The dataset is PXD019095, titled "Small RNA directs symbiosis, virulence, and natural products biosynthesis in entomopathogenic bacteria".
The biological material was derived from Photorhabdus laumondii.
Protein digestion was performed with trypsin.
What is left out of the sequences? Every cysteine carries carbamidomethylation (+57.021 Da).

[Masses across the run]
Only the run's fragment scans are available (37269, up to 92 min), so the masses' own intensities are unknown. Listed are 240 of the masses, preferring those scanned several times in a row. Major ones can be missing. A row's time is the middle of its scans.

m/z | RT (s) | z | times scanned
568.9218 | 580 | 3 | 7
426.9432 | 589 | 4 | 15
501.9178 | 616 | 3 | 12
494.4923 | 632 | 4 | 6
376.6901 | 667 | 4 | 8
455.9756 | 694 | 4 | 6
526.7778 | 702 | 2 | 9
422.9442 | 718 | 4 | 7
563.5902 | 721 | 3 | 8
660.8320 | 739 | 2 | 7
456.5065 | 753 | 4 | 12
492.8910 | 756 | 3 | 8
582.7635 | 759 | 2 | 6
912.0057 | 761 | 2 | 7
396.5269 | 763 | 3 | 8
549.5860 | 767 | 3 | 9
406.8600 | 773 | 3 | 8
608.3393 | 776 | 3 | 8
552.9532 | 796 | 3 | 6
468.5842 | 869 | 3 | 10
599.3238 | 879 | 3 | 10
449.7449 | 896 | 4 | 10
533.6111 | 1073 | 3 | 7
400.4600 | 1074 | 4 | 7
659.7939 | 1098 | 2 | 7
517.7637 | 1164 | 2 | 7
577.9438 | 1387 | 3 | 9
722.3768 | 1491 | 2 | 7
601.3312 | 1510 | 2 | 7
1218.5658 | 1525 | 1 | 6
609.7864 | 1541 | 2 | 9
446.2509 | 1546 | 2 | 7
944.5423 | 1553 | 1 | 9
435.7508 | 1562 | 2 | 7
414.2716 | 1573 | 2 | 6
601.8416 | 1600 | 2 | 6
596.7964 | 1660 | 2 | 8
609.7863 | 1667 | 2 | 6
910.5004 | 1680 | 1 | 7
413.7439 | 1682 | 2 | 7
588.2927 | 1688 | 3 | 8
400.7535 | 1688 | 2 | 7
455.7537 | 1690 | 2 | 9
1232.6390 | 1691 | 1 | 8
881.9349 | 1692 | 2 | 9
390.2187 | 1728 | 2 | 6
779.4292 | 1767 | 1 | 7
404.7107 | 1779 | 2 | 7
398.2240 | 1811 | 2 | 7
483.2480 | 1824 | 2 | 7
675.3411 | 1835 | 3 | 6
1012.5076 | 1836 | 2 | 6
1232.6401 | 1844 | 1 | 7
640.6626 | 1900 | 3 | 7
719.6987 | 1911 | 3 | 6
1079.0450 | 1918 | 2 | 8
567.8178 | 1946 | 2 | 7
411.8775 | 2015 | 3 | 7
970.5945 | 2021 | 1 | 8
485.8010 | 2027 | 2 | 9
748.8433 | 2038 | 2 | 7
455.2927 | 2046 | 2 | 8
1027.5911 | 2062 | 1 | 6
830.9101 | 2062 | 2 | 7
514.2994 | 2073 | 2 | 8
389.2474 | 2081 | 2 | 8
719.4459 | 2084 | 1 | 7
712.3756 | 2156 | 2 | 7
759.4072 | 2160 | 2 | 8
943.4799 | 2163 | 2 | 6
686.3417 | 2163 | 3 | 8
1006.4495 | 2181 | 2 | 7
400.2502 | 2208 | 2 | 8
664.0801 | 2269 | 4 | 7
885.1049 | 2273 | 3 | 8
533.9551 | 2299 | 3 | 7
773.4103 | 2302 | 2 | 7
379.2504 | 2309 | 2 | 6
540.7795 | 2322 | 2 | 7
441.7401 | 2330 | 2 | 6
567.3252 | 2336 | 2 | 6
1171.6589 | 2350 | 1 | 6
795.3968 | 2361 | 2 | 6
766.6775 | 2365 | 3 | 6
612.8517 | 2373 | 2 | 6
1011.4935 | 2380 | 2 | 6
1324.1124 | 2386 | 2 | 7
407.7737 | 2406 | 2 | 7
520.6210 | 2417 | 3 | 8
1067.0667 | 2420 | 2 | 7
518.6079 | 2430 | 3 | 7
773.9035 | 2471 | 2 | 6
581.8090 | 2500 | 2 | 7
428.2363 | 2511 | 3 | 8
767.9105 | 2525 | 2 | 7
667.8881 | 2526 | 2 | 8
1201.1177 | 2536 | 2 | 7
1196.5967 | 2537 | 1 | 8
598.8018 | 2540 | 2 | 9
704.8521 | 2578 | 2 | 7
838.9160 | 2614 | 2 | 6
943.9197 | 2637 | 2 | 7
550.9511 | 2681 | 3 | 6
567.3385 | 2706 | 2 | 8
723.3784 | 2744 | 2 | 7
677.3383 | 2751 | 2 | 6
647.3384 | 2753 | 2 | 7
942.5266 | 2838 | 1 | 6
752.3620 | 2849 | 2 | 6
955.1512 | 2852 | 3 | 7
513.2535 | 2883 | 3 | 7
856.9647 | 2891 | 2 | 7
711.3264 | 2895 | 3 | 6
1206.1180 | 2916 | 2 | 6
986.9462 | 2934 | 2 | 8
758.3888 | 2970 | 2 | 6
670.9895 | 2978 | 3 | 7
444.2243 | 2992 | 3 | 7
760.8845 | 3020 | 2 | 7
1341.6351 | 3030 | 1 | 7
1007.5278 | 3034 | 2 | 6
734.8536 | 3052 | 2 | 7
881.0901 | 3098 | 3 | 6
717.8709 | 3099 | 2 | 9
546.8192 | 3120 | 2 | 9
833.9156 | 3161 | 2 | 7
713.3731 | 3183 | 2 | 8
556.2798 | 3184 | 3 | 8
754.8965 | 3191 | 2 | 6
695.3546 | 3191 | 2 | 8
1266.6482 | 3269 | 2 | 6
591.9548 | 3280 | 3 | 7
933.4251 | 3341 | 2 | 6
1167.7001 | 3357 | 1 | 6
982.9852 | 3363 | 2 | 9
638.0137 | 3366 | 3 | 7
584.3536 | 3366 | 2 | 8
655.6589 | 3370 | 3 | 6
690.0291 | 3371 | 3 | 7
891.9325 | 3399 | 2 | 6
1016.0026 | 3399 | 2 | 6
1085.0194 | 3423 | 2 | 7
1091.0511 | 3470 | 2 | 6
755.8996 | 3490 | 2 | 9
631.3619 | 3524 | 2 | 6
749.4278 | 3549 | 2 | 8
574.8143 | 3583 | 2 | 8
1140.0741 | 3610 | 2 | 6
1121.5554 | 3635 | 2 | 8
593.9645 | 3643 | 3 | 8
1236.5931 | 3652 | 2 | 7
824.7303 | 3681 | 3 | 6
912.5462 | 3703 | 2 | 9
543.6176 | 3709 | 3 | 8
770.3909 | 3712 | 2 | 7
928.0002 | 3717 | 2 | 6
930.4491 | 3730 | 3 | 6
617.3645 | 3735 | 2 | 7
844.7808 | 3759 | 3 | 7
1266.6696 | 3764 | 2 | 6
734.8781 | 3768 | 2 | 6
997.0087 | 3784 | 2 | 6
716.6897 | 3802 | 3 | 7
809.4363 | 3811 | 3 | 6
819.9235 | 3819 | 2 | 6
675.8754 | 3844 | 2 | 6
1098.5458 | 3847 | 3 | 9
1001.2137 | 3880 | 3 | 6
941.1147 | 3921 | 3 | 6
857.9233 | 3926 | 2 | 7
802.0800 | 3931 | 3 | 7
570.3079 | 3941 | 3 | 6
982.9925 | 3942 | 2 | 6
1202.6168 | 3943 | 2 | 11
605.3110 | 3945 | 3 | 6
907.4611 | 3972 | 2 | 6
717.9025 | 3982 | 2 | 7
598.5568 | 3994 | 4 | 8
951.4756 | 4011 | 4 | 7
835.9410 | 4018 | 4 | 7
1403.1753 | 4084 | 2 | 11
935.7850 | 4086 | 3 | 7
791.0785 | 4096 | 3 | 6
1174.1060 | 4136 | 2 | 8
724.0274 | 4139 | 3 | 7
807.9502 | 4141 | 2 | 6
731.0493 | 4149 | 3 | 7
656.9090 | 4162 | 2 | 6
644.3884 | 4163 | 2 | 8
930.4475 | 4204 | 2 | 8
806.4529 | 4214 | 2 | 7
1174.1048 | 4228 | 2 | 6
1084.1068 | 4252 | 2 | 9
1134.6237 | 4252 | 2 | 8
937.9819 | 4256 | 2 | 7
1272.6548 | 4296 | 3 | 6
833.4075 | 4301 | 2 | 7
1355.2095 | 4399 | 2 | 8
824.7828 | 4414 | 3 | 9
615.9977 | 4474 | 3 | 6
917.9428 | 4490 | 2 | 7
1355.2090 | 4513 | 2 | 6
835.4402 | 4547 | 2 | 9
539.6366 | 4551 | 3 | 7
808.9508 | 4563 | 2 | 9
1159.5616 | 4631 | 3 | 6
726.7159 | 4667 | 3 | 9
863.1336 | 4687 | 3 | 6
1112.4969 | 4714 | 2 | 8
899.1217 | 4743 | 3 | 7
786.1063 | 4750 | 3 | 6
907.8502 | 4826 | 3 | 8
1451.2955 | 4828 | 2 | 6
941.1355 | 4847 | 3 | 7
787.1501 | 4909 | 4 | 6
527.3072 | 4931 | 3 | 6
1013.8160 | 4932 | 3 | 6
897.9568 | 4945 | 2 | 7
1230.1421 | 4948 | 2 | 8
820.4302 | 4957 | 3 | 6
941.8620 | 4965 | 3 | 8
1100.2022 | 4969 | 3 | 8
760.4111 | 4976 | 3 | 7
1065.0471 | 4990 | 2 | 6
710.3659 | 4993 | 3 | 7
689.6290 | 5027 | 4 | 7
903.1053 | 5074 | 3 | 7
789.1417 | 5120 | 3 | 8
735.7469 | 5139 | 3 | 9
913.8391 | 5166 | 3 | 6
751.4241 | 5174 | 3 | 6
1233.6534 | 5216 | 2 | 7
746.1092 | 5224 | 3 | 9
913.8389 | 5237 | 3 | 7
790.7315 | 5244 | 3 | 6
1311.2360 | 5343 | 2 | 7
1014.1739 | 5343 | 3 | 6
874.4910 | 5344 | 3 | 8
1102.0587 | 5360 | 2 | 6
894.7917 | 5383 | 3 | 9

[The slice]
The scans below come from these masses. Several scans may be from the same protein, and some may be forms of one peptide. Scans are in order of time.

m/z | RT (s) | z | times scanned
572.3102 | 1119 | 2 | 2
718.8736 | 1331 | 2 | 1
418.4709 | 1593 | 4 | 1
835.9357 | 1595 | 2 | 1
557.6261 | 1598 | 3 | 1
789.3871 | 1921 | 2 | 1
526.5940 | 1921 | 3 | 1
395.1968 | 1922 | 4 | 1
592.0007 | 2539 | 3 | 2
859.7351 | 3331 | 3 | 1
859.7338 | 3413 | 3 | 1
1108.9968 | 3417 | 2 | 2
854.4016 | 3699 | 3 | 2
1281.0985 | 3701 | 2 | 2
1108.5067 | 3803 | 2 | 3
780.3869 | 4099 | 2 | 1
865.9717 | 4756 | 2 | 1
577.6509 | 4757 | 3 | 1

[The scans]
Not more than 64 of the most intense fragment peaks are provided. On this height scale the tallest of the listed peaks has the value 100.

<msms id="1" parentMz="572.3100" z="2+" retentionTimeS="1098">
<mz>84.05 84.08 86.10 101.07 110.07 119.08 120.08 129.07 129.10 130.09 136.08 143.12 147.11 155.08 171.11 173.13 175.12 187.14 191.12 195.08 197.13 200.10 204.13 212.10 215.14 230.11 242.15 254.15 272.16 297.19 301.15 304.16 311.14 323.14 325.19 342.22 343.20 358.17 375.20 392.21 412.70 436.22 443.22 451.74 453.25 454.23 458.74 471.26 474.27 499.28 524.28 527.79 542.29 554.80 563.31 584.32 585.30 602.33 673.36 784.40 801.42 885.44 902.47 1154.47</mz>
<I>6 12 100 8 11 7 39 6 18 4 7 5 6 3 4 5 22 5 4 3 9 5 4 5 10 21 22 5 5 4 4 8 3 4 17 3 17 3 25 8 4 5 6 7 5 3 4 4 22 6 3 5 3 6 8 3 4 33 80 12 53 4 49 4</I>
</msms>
Plausible peptides:
1. AGLTQAQVAER, 99%
Protein: Helix-turn-helix domain-containing protein (GPY51_01600, A0A6L9JIL2)
Ion assignments: 86.10 L/I immonium; 673.36 y_6; 801.42 y_7; 902.47 y_8; 602.33 y_5; 375.20 y_3; 242.15 b_3; 175.12 y_1; 474.27 y_4; 230.11 int. TQ; 325.19 b_4-H2O; 343.20 b_4; 784.40 y_7-NH3; 215.14 int. LT; 197.13 int. LT-H2O; 101.07 a_2; 304.16 y_2; 563.31 prec-H2O²⁺; 392.21 y_7-H2O²⁺; 451.74 y_8²⁺; 129.07 b_2; 443.22 y_8-NH3²⁺; 499.28 y_9-H2O²⁺; 84.05 E-H2O immonium; 254.15 int. GLT-H2O; 272.16 int. GLT; 143.12 int. GL-CO; 453.25 b_5-H2O; 187.14 int. LT-CO; 212.10 int. TQ-H2O; 527.79 y_10-H2O²⁺; 200.10 int. QA; 301.15 int. TQA; 585.30 y_5-NH3; 171.11 int. GL; 471.26 b_5; 885.44 y_8-NH3; 524.28 b_6-H2O; 358.17 y_3-NH3; 584.32 y_5-H2O; 454.23 b_5-NH3; 542.29 b_6

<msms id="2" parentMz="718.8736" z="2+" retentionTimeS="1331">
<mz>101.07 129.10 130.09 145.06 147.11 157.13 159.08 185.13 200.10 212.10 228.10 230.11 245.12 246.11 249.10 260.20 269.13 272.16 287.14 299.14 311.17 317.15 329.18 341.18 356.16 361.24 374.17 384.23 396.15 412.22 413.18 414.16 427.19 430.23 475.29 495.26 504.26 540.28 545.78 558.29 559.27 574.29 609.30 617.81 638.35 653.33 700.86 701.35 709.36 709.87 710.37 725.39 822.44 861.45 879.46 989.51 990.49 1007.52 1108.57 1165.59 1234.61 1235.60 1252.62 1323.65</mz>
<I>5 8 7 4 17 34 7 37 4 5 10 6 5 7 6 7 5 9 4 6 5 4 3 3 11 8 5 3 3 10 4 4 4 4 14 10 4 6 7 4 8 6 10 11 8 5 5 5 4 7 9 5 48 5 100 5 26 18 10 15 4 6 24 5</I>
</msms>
Plausible peptides:
1. LASGTQGPSYNTLK, 99%
Protein: Helix-turn-helix domain-containing protein (GPY51_01600, A0A6L9JIL2)
Ion assignments: 879.46 y_8; 822.44 y_7; 185.13 b_2; 157.13 a_2; 990.49 y_9-NH3; 1252.62 y_12; 1007.52 y_9; 147.11 y_1; 1165.59 y_11; 475.29 y_4; 617.81 y_12-H2O²⁺; 495.26 y_9-H2O²⁺; 228.10 int. SGT-H2O; 412.22 b_5-H2O; 1108.57 y_10; 272.16 b_3; 710.37 prec-NH3²⁺; 361.24 y_3; 129.10 y_1-H2O; 638.35 y_5; 246.11 int. SGT; 260.20 y_2; 709.87 prec-H2O²⁺; 545.78 y_10-H2O²⁺; 159.08 int. AS; 130.09 y_1-NH3; 230.11 int. TQ; 574.29 y_11-H2O²⁺; 1235.60 y_12-NH3; 540.28 b_6-H2O; 861.45 y_8-H2O; 989.51 y_9-H2O; 311.17 b_4-H2O; 101.07 Q immonium; 212.10 int. TQ-H2O; 269.13 int. GTQ-H2O; 653.33 y_13-H2O²⁺; 725.39 y_6; 1323.65 y_13; 374.17 int. SGTQ; 317.15 int. ASGT; 1234.61 y_12-H2O; 430.23 b_5; 558.29 b_6; 287.14 int. GTQ; 504.26 y_9²⁺; 145.06 int. SG; 329.18 b_4

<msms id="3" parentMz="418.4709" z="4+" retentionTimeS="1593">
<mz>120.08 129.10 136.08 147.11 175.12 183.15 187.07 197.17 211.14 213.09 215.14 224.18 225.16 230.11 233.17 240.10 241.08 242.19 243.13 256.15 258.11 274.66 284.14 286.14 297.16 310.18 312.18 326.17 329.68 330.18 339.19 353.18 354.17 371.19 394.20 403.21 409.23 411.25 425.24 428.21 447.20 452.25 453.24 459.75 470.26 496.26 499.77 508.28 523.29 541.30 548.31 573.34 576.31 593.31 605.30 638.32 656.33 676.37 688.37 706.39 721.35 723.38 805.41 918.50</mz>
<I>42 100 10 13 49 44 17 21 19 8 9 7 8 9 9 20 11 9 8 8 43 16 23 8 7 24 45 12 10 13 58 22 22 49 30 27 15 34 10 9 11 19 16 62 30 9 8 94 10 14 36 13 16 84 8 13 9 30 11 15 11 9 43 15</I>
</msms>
Plausible peptides:
1. QEIVADPLEQHVHR, 99%
Protein: NADH-quinone oxidoreductase subunit B (nuoB, Q7N2I8)
Ion assignments: 508.28 y_8²⁺; 459.75 y_7²⁺; 339.19 y_8³⁺; 371.19 b_3; 175.12 y_1; 312.18 y_2; 183.15 int. PL-CO; 258.11 b_2; 805.41 y_6; 548.31 y_4; 411.25 y_3; 470.26 b_4; 394.20 y_6-H2O²⁺; 676.37 y_5; 403.21 y_6²⁺; 353.18 b_3-H2O; 354.17 b_3-NH3; 240.10 b_2-H2O; 452.25 b_4-H2O; 211.14 int. PL; 187.07 int. AD; 274.66 y_4²⁺; 453.24 b_4-NH3; 918.50 y_7; 541.30 b_5; 330.18 y_5-NH3²⁺; 638.32 b_6-H2O; 326.17 int. DPL; 241.08 b_2-NH3; 523.29 b_5-H2O; 215.14 int. EI-CO; 230.11 a_2; 656.33 b_6; 605.30 int. PLEQH; 286.14 int. VAD; 213.09 int. DP; 499.77 y_8-NH3²⁺; 243.13 int. EI

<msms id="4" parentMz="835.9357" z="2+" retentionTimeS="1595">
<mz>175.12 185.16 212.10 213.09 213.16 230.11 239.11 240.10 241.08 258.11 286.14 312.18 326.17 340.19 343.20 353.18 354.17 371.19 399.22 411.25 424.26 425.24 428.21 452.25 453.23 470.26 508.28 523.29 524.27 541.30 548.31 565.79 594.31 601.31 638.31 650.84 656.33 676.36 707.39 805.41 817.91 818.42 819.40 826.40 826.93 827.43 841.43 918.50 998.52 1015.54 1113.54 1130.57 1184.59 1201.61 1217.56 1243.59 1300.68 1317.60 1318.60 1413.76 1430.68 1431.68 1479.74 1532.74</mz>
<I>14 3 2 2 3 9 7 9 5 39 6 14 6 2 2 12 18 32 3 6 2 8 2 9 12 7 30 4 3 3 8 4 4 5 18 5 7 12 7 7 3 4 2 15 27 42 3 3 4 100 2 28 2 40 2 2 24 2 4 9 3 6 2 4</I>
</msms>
Same neutral mass as scan 3, at another charge and at about the same time. The peaks in common include scan 3's y_1, y_2, y_3, y_4, y_5, y_6, y_7 and y_8²⁺.
Plausible peptides:
1. QEIVADPLEQHVHR, 99%
Protein: NADH-quinone oxidoreductase subunit B (nuoB, Q7N2I8)
Ion assignments: 1015.54 y_8; 827.43 prec-NH3²⁺; 1201.61 y_10; 258.11 b_2; 371.19 b_3; 508.28 y_8²⁺; 1130.57 y_9; 826.93 prec-H2O²⁺; 1300.68 y_11; 354.17 b_3-NH3; 638.31 b_6-H2O; 175.12 y_1; 312.18 y_2; 353.18 b_3-H2O; 453.23 b_4-NH3; 676.36 y_5; 1413.76 y_12; 240.10 b_2-H2O; 230.11 a_2; 452.25 b_4-H2O; 548.31 y_4; 805.41 y_6; 470.26 b_4; 656.33 b_6; 707.39 y_12²⁺; 286.14 int. VAD; 411.25 y_3; 326.17 int. DPL; 650.84 y_11²⁺; 601.31 y_10²⁺; 241.08 b_2-NH3; 998.52 y_8-NH3; 565.79 y_9²⁺; 523.29 b_5-H2O; 524.27 b_5-NH3; 399.22 int. IVAD; 185.16 int. IV-CO; 213.16 int. IV; 918.50 y_7; 541.30 b_5; 213.09 int. DP; 343.20 a_3; 1113.54 y_9-NH3; 1243.59 b_11-NH3; 340.19 int. PLE

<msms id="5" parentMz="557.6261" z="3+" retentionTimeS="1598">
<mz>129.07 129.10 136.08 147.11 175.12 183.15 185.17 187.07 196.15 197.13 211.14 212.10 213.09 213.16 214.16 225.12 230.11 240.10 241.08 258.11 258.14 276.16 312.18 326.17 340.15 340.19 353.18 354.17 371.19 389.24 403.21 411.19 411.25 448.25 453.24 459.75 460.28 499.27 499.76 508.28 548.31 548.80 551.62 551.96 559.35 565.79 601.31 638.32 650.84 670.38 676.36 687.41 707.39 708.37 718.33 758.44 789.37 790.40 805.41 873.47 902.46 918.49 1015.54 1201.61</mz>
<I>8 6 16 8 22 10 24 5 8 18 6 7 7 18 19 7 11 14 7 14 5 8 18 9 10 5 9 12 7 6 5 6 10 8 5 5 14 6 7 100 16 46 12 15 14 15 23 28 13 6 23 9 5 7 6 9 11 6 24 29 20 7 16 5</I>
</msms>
Same neutral mass as scan 4, in a different charge state and at about the same time. Shared peaks include scan 4's y_7, y_8, y_8²⁺, y_9²⁺, y_10, y_10²⁺, y_11²⁺ and y_12²⁺.
Plausible peptides:
1. QEIVADPLEQHVHR, 99%
Protein: NADH-quinone oxidoreductase subunit B (nuoB, Q7N2I8)
Ion assignments: 508.28 y_8²⁺; 638.32 b_6-H2O; 185.17 int. IV-CO; 805.41 y_6; 601.31 y_10²⁺; 676.36 y_5; 175.12 y_1; 213.16 int. IV; 312.18 y_2; 548.31 y_4; 1015.54 y_8; 565.79 y_9²⁺; 551.96 prec-H2O³⁺ isotope; 258.11 b_2; 240.10 b_2-H2O; 650.84 y_11²⁺; 551.62 prec-H2O³⁺; 354.17 b_3-NH3; 230.11 a_2; 411.25 y_3; 183.15 int. PL-CO; 353.18 b_3-H2O; 326.17 int. DPL; 371.19 b_3; 918.49 y_7; 241.08 b_2-NH3; 499.76 y_8-NH3²⁺; 213.09 int. DP; 211.14 int. PL; 499.27 y_8-H2O²⁺; 403.21 y_6²⁺; 707.39 y_12²⁺; 453.24 b_4-NH3; 340.19 int. PLE; 1201.61 y_10; 459.75 y_7²⁺; 187.07 int. AD

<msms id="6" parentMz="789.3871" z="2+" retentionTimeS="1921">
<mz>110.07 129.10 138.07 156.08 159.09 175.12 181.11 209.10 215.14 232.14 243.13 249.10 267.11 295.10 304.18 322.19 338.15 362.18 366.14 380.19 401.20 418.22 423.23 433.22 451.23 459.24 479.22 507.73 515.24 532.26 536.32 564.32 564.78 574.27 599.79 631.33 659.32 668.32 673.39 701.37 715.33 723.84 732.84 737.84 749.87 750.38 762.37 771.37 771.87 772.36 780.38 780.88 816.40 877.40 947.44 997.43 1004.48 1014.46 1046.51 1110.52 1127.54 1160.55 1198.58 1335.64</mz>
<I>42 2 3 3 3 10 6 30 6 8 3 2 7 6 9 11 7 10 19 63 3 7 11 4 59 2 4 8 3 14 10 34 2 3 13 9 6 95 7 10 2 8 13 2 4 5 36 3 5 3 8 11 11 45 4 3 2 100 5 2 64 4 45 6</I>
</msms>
Plausible peptides:
1. LEHALHDMVNWGR, 99%
Protein: NADH-quinone oxidoreductase subunit B (nuoB, Q7N2I8)
Ion assignments: 1014.46 y_8; 668.32 y_11²⁺; 1127.54 y_9; 380.19 b_3; 451.23 b_4; 877.40 y_7; 1198.58 y_10; 110.07 H immonium; 762.37 y_6; 564.32 b_5; 209.10 int. HA; 532.26 y_4; 732.84 y_12²⁺; 599.79 y_10²⁺; 423.23 a_4; 322.19 int. HAL; 780.88 prec-NH3²⁺; 816.40 b_7; 701.37 b_6; 175.12 y_1; 536.32 a_5; 362.18 b_3-H2O; 631.33 y_5; 232.14 y_2; 780.38 prec-H2O²⁺; 507.73 y_8²⁺; 723.84 y_12-H2O²⁺; 418.22 y_3; 338.15 int. EHA; 267.11 int. EH; 673.39 a_6; 659.32 y_11-H2O²⁺; 1335.64 y_11; 181.11 int. HA-CO; 215.14 a_2; 1046.51 b_9; 433.22 b_4-H2O; 947.44 b_8; 1160.55 b_10; 997.43 y_8-NH3; 159.09 W immonium; 401.20 y_3-NH3; 243.13 b_2; 515.24 y_4-NH3; 1110.52 y_9-NH3; 249.10 int. EH-H2O; 459.24 int. HALH

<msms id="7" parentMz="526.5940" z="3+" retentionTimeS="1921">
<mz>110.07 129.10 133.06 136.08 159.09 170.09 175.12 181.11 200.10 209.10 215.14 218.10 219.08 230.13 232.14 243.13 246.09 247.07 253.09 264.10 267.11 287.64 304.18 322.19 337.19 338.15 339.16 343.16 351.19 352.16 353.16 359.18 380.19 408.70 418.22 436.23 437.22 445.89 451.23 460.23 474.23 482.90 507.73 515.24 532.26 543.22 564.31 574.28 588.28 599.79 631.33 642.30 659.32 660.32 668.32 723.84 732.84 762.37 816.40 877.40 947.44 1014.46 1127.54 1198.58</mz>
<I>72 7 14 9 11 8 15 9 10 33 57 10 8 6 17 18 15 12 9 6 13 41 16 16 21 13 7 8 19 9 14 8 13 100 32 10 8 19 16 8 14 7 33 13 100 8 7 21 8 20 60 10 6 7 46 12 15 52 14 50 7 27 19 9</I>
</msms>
Same neutral mass as scan 6, at another charge and at about the same time. Recurring here: that scan's y_7, y_8, y_8²⁺, y_9, y_10, y_10²⁺, y_11²⁺ and y_12²⁺.
Plausible peptides:
1. LEHALHDMVNWGR, 99%
Protein: NADH-quinone oxidoreductase subunit B (nuoB, Q7N2I8)
Ion assignments: 408.70 b_7²⁺; 532.26 y_4; 110.07 H immonium; 631.33 y_5; 215.14 a_2; 762.37 y_6; 877.40 y_7; 668.32 y_11²⁺; 209.10 int. HA; 507.73 y_8²⁺; 418.22 y_3; 1014.46 y_8; 599.79 y_10²⁺; 1127.54 y_9; 445.89 y_11³⁺; 351.19 b_6²⁺; 243.13 b_2; 232.14 y_2; 451.23 b_4; 322.19 int. HAL; 732.84 y_12²⁺; 175.12 y_1; 474.23 b_8²⁺; 816.40 b_7; 380.19 b_3; 515.24 y_4-NH3; 267.11 int. EH; 338.15 int. EHA; 247.07 int. DM; 723.84 y_12-H2O²⁺; 159.09 W immonium; 181.11 int. HA-CO; 1198.58 y_10; 253.09 int. HD; 437.22 int. ALHD; 219.08 int. DM-CO; 564.31 b_5; 947.44 b_8; 659.32 y_11-H2O²⁺

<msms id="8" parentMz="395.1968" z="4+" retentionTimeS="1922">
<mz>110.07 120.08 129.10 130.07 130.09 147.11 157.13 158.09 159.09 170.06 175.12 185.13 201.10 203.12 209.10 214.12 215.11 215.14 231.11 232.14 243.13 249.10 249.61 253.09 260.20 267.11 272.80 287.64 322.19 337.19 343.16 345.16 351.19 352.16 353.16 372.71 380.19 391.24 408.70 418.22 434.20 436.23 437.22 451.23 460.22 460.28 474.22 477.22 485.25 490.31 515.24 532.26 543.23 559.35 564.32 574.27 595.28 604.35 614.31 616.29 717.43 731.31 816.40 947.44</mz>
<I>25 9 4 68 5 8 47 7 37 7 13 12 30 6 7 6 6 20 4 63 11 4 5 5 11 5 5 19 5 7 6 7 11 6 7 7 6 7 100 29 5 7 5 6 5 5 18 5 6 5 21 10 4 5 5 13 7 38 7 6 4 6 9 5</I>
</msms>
The same neutral mass as scan 6, in a different charge state and at about the same time. Recurring here: scan 6's b_4, b_5, b_7, b_8, y_1, y_2, y_3 and y_4.
Plausible peptides:
1. LEHALHDMVNWGR, 99%
Protein: NADH-quinone oxidoreductase subunit B (nuoB, Q7N2I8)
Ion assignments: 408.70 b_7²⁺; 232.14 y_2; 159.09 W immonium; 201.10 y_3-NH3²⁺; 418.22 y_3; 110.07 H immonium; 515.24 y_4-NH3; 215.14 a_2; 474.22 b_8²⁺; 175.12 y_1; 351.19 b_6²⁺; 243.13 b_2; 532.26 y_4; 816.40 b_7; 614.31 y_5-NH3; 158.09 y_1-NH3; 209.10 int. HA; 345.16 int. MVN; 380.19 b_3; 451.23 b_4; 215.11 y_2-NH3; 214.12 int. VN; 203.12 int. MV-CO; 267.11 int. EH; 253.09 int. HD; 322.19 int. HAL; 272.80 b_7³⁺; 564.32 b_5; 947.44 b_8; 437.22 int. ALHD; 249.10 int. EH-H2O; 231.11 int. MV
Apparently also in the isolation window: ALNVMLK (2+), giving 147.11 y_1; 185.13 b_2; 260.20 y_2; 391.24 y_3; 490.31 y_4; 604.35 y_5; 717.43 y_6

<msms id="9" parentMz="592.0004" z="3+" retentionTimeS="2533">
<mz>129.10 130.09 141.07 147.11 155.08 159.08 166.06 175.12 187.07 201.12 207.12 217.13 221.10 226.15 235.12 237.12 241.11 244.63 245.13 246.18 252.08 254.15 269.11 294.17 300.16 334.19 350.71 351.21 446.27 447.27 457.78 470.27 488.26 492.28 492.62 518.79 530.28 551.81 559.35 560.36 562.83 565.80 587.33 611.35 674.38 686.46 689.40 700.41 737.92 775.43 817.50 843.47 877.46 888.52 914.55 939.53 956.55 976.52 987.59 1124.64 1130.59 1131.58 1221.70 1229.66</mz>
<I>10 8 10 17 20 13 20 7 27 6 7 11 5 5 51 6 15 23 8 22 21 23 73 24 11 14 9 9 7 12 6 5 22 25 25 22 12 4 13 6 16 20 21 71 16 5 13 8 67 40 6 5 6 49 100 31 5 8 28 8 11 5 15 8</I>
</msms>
Plausible peptides: not identified

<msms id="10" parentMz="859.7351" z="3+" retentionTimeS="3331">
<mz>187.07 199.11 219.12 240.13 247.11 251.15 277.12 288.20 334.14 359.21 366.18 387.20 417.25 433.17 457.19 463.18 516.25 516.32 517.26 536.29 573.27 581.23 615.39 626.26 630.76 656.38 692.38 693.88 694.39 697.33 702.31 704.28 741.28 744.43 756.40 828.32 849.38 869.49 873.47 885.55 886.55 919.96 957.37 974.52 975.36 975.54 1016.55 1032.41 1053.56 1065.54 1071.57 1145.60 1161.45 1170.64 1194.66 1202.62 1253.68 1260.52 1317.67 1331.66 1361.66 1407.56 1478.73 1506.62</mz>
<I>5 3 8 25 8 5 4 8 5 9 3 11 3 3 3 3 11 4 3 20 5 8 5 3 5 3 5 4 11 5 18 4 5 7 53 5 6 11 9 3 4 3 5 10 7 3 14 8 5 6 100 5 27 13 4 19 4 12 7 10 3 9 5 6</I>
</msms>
Plausible peptides:
1. LHDMEDSFGEVM(ox)VPTEEVVEIR, 99%
Protein: Transcription termination/antitermination protein NusG (nusG, A0A6L9JQS2)
Ion assignments: 1071.57 y_9; 1161.45 b_10; 536.29 y_9²⁺; 1170.64 y_10; 1260.52 b_11; 974.52 y_8; 1407.56 b_12; 873.47 y_7; 219.12 int. VM(ox)-CO; 581.23 b_10²⁺; 288.20 y_2; 247.11 int. VM(ox); 1032.41 b_9; 1317.67 y_11; 744.43 y_6; 1506.62 b_13; 334.14 int. FGE; 251.15 b_2; 187.07 int. GE; 957.37 b_8-H2O; 828.32 b_7; 741.28 b_6; 615.39 y_5; 630.76 b_11²⁺; 1053.56 y_9-H2O; 1253.68 y_11-CH4SO; 516.32 y_4; 704.28 b_12²⁺; 417.25 y_3; 457.19 int. PTEE; 433.17 int. GEVM(ox); 626.26 b_5; 199.11 int. PT; 975.54 y_8 isotope; 366.18 b_3

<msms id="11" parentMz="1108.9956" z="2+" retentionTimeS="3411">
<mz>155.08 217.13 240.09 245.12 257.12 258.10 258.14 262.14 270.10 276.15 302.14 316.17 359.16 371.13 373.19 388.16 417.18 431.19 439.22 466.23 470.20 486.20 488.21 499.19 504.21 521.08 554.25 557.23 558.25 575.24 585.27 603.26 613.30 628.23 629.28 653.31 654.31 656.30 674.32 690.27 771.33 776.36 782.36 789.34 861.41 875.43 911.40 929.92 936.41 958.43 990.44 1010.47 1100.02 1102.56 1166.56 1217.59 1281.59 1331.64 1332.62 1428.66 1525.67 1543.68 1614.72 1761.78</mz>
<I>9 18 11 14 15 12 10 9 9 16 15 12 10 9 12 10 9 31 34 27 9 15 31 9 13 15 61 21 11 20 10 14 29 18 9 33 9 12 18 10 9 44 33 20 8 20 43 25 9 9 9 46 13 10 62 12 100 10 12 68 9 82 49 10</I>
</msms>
Plausible peptides:
1. VSDGPFADFN(deam)GVVEEVDYEK, 99%
Protein: Transcription termination/antitermination protein NusG (nusG, A0A6L9JQS2)
Ion assignments: 1281.59 y_11; 1543.68 y_13; 1428.66 y_12; 1166.56 y_10; 554.25 y_4; 1614.72 y_14; 1010.47 y_8; 911.40 y_7; 439.22 y_3; 653.31 y_5; 782.36 y_6; 431.19 int. PFAD; 929.92 y_16²⁺; 789.34 b_8; 674.32 b_7; 316.17 int. PFA; 656.30 b_7-H2O; 373.19 int. GPFA; 359.16 b_4; 585.27 b_6-H2O; 1761.78 y_15; 958.43 y_17²⁺; 1525.67 y_13-H2O; 654.31 y_5 isotope; 417.18 int. DGPF; 771.33 b_8-H2O; 936.41 b_9

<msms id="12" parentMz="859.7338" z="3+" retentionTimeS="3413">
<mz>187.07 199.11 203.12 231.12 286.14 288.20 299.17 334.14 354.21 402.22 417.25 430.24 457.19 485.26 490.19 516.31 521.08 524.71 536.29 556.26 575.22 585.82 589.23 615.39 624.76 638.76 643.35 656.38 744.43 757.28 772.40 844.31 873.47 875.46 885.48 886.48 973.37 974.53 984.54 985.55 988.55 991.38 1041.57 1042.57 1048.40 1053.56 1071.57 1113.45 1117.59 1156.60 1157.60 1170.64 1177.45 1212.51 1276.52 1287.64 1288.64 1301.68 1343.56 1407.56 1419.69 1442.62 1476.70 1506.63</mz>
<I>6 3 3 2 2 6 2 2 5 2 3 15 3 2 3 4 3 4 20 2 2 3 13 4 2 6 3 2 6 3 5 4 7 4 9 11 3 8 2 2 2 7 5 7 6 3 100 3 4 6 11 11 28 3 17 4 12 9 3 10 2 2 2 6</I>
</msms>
The same precursor as scan 10. A modification may sit on another residue here, which would move the fragments between the two sites. Recurring here: scan 10's y_3, y_4, y_5, y_6, y_7, y_9, y_9²⁺ and y_10.
Plausible peptides:
1. LHDM(ox)EDSFGEVMVPTEEVVEIR, 99%
Protein: Transcription termination/antitermination protein NusG (nusG, A0A6L9JQS2)
Ion assignments: 1071.57 y_9; 1177.45 b_10; 536.29 y_9²⁺; 1276.52 b_11; 589.23 b_10²⁺; 1170.64 y_10; 1407.56 b_12; 1301.68 y_11; 991.38 b_8; 873.47 y_7; 638.76 b_11²⁺; 1506.63 b_13; 1048.40 b_9; 187.07 int. GE; 288.20 y_2; 744.43 y_6; 615.39 y_5; 844.31 b_7; 516.31 y_4; 524.71 b_9²⁺; 1053.56 y_9-H2O; 1113.45 b_10-CH4SO; 973.37 b_8-H2O; 199.11 int. PT; 417.25 y_3; 203.12 int. VM-CO; 1343.56 b_12-CH4SO; 757.28 b_6; 585.82 y_10²⁺; 1212.51 b_11-CH4SO; 457.19 int. PTEE; 231.12 int. VM; 556.26 int. PTEEV; 286.14 int. GEV; 334.14 int. FGE; 1442.62 b_13-CH4SO
Apparently also in the isolation window: AGLGMMDGVLENVPSAR (2+), giving 299.17 b_4; 430.24 y_4; 643.35 y_6; 772.40 y_7; 885.48 y_8; 984.54 y_9; 1041.57 y_10; 1156.60 y_11; 1287.64 y_12

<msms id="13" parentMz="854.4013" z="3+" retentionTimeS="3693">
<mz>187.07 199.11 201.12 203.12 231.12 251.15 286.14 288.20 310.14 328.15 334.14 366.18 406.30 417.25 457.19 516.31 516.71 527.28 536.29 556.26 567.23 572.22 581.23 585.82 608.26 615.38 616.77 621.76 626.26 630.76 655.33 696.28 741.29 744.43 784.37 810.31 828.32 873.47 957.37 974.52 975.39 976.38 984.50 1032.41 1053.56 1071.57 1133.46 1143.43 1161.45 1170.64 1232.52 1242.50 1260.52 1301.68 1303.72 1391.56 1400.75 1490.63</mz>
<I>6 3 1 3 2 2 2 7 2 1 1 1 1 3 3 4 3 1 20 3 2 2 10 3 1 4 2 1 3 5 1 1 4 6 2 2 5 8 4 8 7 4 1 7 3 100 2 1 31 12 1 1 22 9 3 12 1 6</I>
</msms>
Against scan 12, the neutral mass is about 16.00 Da lighter. The peaks in common include scan 12's y_5, y_6, y_7, y_9, y_9²⁺, y_10, y_10²⁺ and y_11. Shifted by that mass, divided by the ion's charge: that scan's b_6 to 741.29, b_7 to 828.32, b_8 to 975.39, b_9 to 1032.41, b_9²⁺ to 516.71.
Plausible peptides:
1. LHDMEDSFGEVMVPTEEVVEIR, 99%
Protein: Transcription termination/antitermination protein NusG (nusG, A0A6L9JQS2)
Ion assignments: 1071.57 y_9; 1161.45 b_10; 1260.52 b_11; 536.29 y_9²⁺; 1391.56 b_12; 1170.64 y_10; 581.23 b_10²⁺; 1301.68 y_11; 974.52 y_8; 873.47 y_7; 1032.41 b_9; 975.39 b_8; 288.20 y_2; 1490.63 b_13; 744.43 y_6; 187.07 int. GE; 630.76 b_11²⁺; 828.32 b_7; 615.38 y_5; 516.31 y_4; 741.29 b_6; 957.37 b_8-H2O; 976.38 b_8 isotope; 1053.56 y_9-H2O; 457.19 int. PTEE; 199.11 int. PT; 203.12 int. VM-CO; 516.71 b_9²⁺; 417.25 y_3; 626.26 b_5; 556.26 int. PTEEV; 585.82 y_10²⁺; 251.15 b_2; 231.12 int. VM; 810.31 b_7-H2O; 286.14 int. GEV; 310.14 int. PTE-H2O; 1133.46 a_10; 572.22 b_10-H2O²⁺; 334.14 int. FGE; 1242.50 b_11-H2O; 1143.43 b_10-H2O; 328.15 int. PTE; 1232.52 a_11; 655.33 int. PTEEVV; 366.18 b_3; 527.28 y_9-H2O²⁺; 1400.75 y_12; 621.76 b_11-H2O²⁺; 696.28 b_12²⁺

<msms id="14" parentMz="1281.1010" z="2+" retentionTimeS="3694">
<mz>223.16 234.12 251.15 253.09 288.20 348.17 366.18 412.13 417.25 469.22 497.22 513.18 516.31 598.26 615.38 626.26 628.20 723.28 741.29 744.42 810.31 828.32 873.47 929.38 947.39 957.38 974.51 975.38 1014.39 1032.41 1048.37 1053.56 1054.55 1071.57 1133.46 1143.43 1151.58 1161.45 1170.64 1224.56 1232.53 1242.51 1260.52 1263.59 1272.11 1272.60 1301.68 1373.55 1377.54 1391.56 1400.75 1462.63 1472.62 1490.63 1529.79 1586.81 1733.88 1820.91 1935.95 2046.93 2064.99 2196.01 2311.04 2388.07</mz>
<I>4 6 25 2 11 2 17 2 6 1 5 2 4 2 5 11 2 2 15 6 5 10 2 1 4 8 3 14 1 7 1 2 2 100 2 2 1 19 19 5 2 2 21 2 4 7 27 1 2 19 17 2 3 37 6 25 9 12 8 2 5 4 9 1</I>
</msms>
The same neutral mass as scan 13, in a different charge state and at about the same time. The peaks in common include that scan's y_5, y_6, y_7, y_8, y_9, y_10, y_11 and y_12.
Plausible peptides:
1. LHDMEDSFGEVMVPTEEVVEIR, 99%
Protein: Transcription termination/antitermination protein NusG (nusG, A0A6L9JQS2)
Ion assignments: 1071.57 y_9; 1490.63 b_13; 1301.68 y_11; 251.15 b_2; 1586.81 y_14; 1260.52 b_11; 1391.56 b_12; 1170.64 y_10; 1161.45 b_10; 366.18 b_3; 1400.75 y_12; 741.29 b_6; 975.38 b_8; 1820.91 y_16; 288.20 y_2; 626.26 b_5; 828.32 b_7; 2311.04 y_20; 1733.88 y_15; 1935.95 y_17; 957.38 b_8-H2O; 1272.60 prec-NH3²⁺; 1032.41 b_9; 417.25 y_3; 1529.79 y_13; 744.42 y_6; 497.22 b_4; 2064.99 y_18; 810.31 b_7-H2O; 615.38 y_5; 1224.56 y_21²⁺; 2196.01 y_19; 516.31 y_4; 223.16 a_2; 947.39 a_8; 1472.62 b_13-H2O; 974.51 y_8; 1462.63 a_13; 1133.46 a_10; 253.09 int. HD; 1242.51 b_11-H2O; 1232.53 a_11; 873.47 y_7; 1054.55 y_9-NH3; 1143.43 b_10-H2O; 1053.56 y_9-H2O; 598.26 a_5; 513.18 int. HDME; 348.17 b_3-H2O; 723.28 b_6-H2O; 1373.55 b_12-H2O; 469.22 a_4; 1014.39 b_9-H2O

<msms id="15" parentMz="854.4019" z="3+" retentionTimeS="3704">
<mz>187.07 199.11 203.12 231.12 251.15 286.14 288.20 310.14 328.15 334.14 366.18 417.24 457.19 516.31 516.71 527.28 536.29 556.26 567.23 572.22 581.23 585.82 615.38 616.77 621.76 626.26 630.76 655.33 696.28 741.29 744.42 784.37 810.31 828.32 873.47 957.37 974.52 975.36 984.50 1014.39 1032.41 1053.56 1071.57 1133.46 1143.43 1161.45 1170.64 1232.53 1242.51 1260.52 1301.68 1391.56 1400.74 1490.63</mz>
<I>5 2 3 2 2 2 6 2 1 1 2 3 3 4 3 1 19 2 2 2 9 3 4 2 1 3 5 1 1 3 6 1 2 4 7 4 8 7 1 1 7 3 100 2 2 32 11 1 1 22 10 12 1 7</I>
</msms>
The same precursor as scan 13 and at about the same time. Recurring here: scan 13's y_7, y_8, y_9, y_9²⁺, y_10, y_10²⁺, y_11 and y_12.
Plausible peptides:
1. LHDMEDSFGEVMVPTEEVVEIR, 99%
Protein: Transcription termination/antitermination protein NusG (nusG, A0A6L9JQS2)
Ion assignments: 1071.57 y_9; 1161.45 b_10; 1260.52 b_11; 536.29 y_9²⁺; 1391.56 b_12; 1170.64 y_10; 1301.68 y_11; 581.23 b_10²⁺; 974.52 y_8; 873.47 y_7; 1032.41 b_9; 1490.63 b_13; 744.42 y_6; 288.20 y_2; 630.76 b_11²⁺; 187.07 int. GE; 615.38 y_5; 828.32 b_7; 516.31 y_4; 957.37 b_8-H2O; 1053.56 y_9-H2O; 457.19 int. PTEE; 741.29 b_6; 203.12 int. VM-CO; 626.26 b_5; 585.82 y_10²⁺; 516.71 b_9²⁺; 417.24 y_3; 231.12 int. VM; 810.31 b_7-H2O; 251.15 b_2; 556.26 int. PTEEV; 199.11 int. PT; 286.14 int. GEV; 572.22 b_10-H2O²⁺; 1133.46 a_10; 310.14 int. PTE-H2O; 1143.43 b_10-H2O; 366.18 b_3; 1232.53 a_11; 527.28 y_9-H2O²⁺; 334.14 int. FGE; 1242.51 b_11-H2O; 1014.39 b_9-H2O; 621.76 b_11-H2O²⁺; 655.33 int. PTEEVV; 328.15 int. PTE; 1400.74 y_12; 696.28 b_12²⁺

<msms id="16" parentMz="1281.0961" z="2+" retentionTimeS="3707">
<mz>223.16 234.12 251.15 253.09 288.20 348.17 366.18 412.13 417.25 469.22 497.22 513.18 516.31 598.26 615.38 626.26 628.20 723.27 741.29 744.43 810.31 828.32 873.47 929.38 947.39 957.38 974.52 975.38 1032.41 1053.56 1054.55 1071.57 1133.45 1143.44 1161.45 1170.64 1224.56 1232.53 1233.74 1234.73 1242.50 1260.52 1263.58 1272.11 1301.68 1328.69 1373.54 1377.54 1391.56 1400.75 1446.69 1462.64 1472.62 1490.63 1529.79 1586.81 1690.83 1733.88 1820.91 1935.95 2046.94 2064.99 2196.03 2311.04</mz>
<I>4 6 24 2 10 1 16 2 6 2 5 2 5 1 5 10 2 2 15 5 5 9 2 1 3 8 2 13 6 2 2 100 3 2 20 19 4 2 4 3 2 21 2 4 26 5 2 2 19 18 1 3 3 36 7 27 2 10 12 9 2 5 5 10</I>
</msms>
The same neutral mass as scan 13, in a different charge state and at about the same time. The peaks in common include scan 13's y_5, y_6, y_7, y_8, y_9, y_10, y_11 and y_12.
Plausible peptides:
1. LHDMEDSFGEVMVPTEEVVEIR, 99%
Protein: Transcription termination/antitermination protein NusG (nusG, A0A6L9JQS2)
Ion assignments: 1071.57 y_9; 1490.63 b_13; 1586.81 y_14; 1301.68 y_11; 251.15 b_2; 1260.52 b_11; 1161.45 b_10; 1170.64 y_10; 1391.56 b_12; 1400.75 y_12; 366.18 b_3; 741.29 b_6; 975.38 b_8; 1820.91 y_16; 626.26 b_5; 2311.04 y_20; 1733.88 y_15; 288.20 y_2; 828.32 b_7; 1935.95 y_17; 957.38 b_8-H2O; 1529.79 y_13; 1032.41 b_9; 417.25 y_3; 497.22 b_4; 744.43 y_6; 2064.99 y_18; 810.31 b_7-H2O; 615.38 y_5; 2196.03 y_19; 516.31 y_4; 1272.11 prec-H2O²⁺; 1224.56 y_21²⁺; 223.16 a_2; 947.39 a_8; 1472.62 b_13-H2O; 1462.64 a_13; 1133.45 a_10; 253.09 int. HD; 873.47 y_7; 974.52 y_8; 1232.53 a_11; 1054.55 y_9-NH3; 1143.44 b_10-H2O; 469.22 a_4; 1053.56 y_9-H2O; 1242.50 b_11-H2O; 1373.54 b_12-H2O; 513.18 int. HDME; 723.27 b_6-H2O; 348.17 b_3-H2O; 598.26 a_5

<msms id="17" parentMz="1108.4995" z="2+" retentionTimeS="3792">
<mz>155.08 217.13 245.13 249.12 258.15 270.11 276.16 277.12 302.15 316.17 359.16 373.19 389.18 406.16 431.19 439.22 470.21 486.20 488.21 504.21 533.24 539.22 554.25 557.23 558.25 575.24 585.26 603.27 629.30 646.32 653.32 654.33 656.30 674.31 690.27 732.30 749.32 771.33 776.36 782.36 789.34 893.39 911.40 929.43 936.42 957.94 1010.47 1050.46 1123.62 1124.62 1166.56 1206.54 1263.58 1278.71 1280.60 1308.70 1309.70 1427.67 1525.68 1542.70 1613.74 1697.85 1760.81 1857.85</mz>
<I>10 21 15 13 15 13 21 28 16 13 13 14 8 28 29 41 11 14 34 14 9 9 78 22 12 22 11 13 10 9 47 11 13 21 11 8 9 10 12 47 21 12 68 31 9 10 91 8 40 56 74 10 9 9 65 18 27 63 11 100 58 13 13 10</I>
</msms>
Compared with scan 11, this peptide measures about 0.99 Da lighter. Recurring here: that scan's b_9, y_3, y_4, y_5, y_6, y_7, y_8 and y_10. Shifted by that mass: that scan's y_11 to 1280.60, y_12 to 1427.67, y_13 to 1542.70, y_14 to 1613.74, y_15 to 1760.81.
Plausible peptides:
1. VSDGPFADFNGVVEEVDYEK, 90%
Protein: Transcription termination/antitermination protein NusG (nusG, A0A6L9JQS2)
Ion assignments: 1542.70 y_13; 1010.47 y_8; 554.25 y_4; 1166.56 y_10; 911.40 y_7; 1280.60 y_11; 1427.67 y_12; 1613.74 y_14; 782.36 y_6; 653.32 y_5; 439.22 y_3; 929.43 y_16²⁺; 431.19 int. PFAD; 217.13 int. PF-CO; 674.31 b_7; 789.34 b_8; 276.16 y_2; 302.15 int. GPF; 258.15 y_2-H2O; 245.13 int. PF; 373.19 int. GPFA; 270.11 int. DGP; 1760.81 y_15; 316.17 int. PFA; 603.27 b_6; 359.16 b_4; 656.30 b_7-H2O; 893.39 y_7-H2O; 1525.68 y_13-NH3; 654.33 y_5 isotope; 585.26 b_6-H2O; 1206.54 b_12; 771.33 b_8-H2O; 155.08 int. GP; 1857.85 y_16; 957.94 y_17²⁺; 936.42 b_9; 646.32 a_7; 1263.58 y_11-NH3; 1050.46 b_10

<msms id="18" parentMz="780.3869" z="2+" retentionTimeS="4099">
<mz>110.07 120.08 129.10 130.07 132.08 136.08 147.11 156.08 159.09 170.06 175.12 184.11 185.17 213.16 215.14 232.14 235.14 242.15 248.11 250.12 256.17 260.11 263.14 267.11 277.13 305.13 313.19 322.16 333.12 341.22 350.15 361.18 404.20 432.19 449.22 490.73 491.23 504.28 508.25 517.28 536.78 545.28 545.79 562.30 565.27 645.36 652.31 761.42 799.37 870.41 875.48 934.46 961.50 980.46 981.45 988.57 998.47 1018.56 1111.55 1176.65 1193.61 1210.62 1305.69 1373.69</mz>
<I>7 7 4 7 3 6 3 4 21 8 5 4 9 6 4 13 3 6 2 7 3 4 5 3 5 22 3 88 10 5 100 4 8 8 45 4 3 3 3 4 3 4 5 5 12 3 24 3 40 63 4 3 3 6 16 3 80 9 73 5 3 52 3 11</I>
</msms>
Plausible peptides:
1. WYVIQAFSGFEGR, 99%
Protein: Transcription termination/antitermination protein NusG (nusG, A0A6L9JQS2)
Ion assignments: 350.15 b_2; 322.16 a_2; 998.47 y_9; 1111.55 y_10; 870.41 y_8; 1210.62 y_11; 449.22 b_3; 799.37 y_7; 652.31 y_6; 159.09 W immonium; 981.45 y_9-NH3; 232.14 y_2; 565.27 y_5; 1373.69 y_12; 185.17 int. VI-CO; 120.08 F immonium; 213.16 int. VI; 242.15 int. IQ; 136.08 Y immonium; 980.46 y_9-H2O; 263.14 int. YV; 175.12 y_1; 341.22 int. VIQ; 562.30 b_4; 490.73 y_9-H2O²⁺; 361.18 y_3; 504.28 int. YVIQ; 235.14 int. YV-CO; 508.25 y_4; 313.19 int. IQA; 491.23 y_4-NH3; 1193.61 y_11-NH3

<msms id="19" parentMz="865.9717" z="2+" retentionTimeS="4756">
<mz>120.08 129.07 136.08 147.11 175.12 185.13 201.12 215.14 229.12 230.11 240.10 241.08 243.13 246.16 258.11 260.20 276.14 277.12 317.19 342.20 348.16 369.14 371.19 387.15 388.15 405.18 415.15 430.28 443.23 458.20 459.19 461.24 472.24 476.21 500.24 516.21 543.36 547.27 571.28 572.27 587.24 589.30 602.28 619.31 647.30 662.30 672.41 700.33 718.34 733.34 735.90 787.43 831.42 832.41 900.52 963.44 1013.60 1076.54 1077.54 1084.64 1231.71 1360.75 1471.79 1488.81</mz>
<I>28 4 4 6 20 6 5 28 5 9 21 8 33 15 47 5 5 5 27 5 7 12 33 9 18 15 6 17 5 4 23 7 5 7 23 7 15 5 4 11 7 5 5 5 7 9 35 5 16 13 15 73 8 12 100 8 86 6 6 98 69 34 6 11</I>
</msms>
Plausible peptides:
1. LEQEFALLDELLAAR, 99%
Protein: Helix-turn-helix domain-containing protein (GPY51_01600, A0A6L9JIL2)
Ion assignments: 900.52 y_8; 1084.64 y_10; 1013.60 y_9; 787.43 y_7; 1231.71 y_11; 258.11 int. EQ; 672.41 y_6; 1360.75 y_12; 371.19 b_3; 243.13 b_2; 120.08 F immonium; 215.14 a_2; 317.19 y_3; 500.24 b_4; 240.10 int. EQ-H2O; 175.12 y_1; 430.28 y_4; 718.34 b_6; 405.18 int. QEF; 735.90 y_13-H2O²⁺; 543.36 y_5; 246.16 y_2; 369.14 int. EQE-H2O; 1488.81 y_13; 230.11 int. EQ-CO; 387.15 int. EQE; 831.42 b_7; 348.16 int. EFA; 476.21 int. QEFA; 461.24 int. EFAL; 647.30 b_5; 1471.79 y_13-NH3; 185.13 int. AL; 472.24 a_4; 201.12 int. LD-CO; 619.31 a_5; 277.12 int. EF; 229.12 int. LD; 700.33 b_6-H2O; 342.20 int. LLD

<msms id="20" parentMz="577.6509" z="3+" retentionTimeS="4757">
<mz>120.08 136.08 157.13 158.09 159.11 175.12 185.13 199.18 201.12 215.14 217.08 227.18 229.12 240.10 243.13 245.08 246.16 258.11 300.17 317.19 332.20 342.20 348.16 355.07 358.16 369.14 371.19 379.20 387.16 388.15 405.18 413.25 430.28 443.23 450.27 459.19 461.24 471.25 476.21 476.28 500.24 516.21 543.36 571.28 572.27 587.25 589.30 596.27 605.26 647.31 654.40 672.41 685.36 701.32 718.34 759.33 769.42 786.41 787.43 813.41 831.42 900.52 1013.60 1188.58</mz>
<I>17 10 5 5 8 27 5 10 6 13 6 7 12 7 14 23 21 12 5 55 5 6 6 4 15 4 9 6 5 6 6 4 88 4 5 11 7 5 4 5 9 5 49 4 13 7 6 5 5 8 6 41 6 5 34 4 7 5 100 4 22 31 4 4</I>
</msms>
The same neutral mass as scan 19, at another charge and at about the same time. Shared peaks include that scan's y_2, y_3, y_4, y_5, y_6, y_7, y_8 and y_9.
Plausible peptides:
1. LEQEFALLDELLAAR, 99%
Protein: Helix-turn-helix domain-containing protein (GPY51_01600, A0A6L9JIL2)
Ion assignments: 787.43 y_7; 430.28 y_4; 317.19 y_3; 543.36 y_5; 672.41 y_6; 718.34 b_6; 900.52 y_8; 175.12 y_1; 245.08 int. DE; 831.42 b_7; 246.16 y_2; 120.08 F immonium; 358.16 int. LDE; 243.13 b_2; 215.14 a_2; 229.12 int. LD; 258.11 int. EQ; 199.18 int. LL-CO; 371.19 b_3; 500.24 b_4; 647.31 b_5; 769.42 y_7-H2O; 461.24 int. EFAL; 227.18 int. LL; 240.10 int. EQ-H2O; 348.16 int. EFA; 342.20 int. LLD; 654.40 y_6-H2O; 405.18 int. QEF; 201.12 int. LD-CO; 217.08 int. DE-CO; 471.25 int. LLDE; 185.13 int. AL; 158.09 y_1-NH3; 701.32 b_6-NH3; 300.17 y_3-NH3; 157.13 int. AL-CO; 387.16 int. EQE; 332.20 int. FAL; 813.41 b_7-H2O; 1188.58 b_10; 476.21 int. QEFA; 369.14 int. EQE-H2O; 413.25 y_4-NH3; 1013.60 y_9

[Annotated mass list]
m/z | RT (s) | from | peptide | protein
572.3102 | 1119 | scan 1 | AGLTQAQVAER | Helix-turn-helix domain-containing protein (A0A6L9JIL2)
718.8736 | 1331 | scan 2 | LASGTQGPSYNTLK | Helix-turn-helix domain-containing protein (A0A6L9JIL2)
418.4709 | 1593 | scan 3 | QEIVADPLEQHVHR | nuoB
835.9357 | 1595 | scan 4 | QEIVADPLEQHVHR | nuoB
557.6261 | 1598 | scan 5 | QEIVADPLEQHVHR | nuoB
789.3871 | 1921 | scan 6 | LEHALHDMVNWGR | nuoB
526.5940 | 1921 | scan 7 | LEHALHDMVNWGR | nuoB
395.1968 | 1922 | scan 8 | LEHALHDMVNWGR | nuoB
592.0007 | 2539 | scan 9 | unknown | -
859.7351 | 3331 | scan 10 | LHDMEDSFGEVM(ox)VPTEEVVEIR | nusG
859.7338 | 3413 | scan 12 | LHDM(ox)EDSFGEVMVPTEEVVEIR | nusG
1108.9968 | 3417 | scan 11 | VSDGPFADFN(deam)GVVEEVDYEK | nusG
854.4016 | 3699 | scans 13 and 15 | LHDMEDSFGEVMVPTEEVVEIR | nusG
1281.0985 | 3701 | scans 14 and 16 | LHDMEDSFGEVMVPTEEVVEIR | nusG
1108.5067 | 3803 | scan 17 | VSDGPFADFNGVVEEVDYEK | nusG
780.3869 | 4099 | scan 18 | WYVIQAFSGFEGR | nusG
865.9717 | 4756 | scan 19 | LEQEFALLDELLAAR | Helix-turn-helix domain-containing protein (A0A6L9JIL2)
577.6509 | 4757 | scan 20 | LEQEFALLDELLAAR | Helix-turn-helix domain-containing protein (A0A6L9JIL2)

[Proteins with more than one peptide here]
- Scans 1, 2, 19 and 20: 3 peptides of Helix-turn-helix domain-containing protein (GPY51_01600, A0A6L9JIL2). These scans cover residues 32-46, 49-59 and 74-87 of its 102 residues.
- Scans 3, 4, 5, 6, 7 and 8: 2 peptides of NADH-quinone oxidoreductase subunit B (nuoB, Q7N2I8). These scans cover residues 22-35 and 42-54 of its 224 residues.
- Scans 10, 11, 12, 13, 14, 15, 16, 17 and 18: 3 peptides of Transcription termination/antitermination protein NusG (nusG, A0A6L9JQS2). These scans cover residues 9-21, 32-53 and 136-155 of its 181 residues.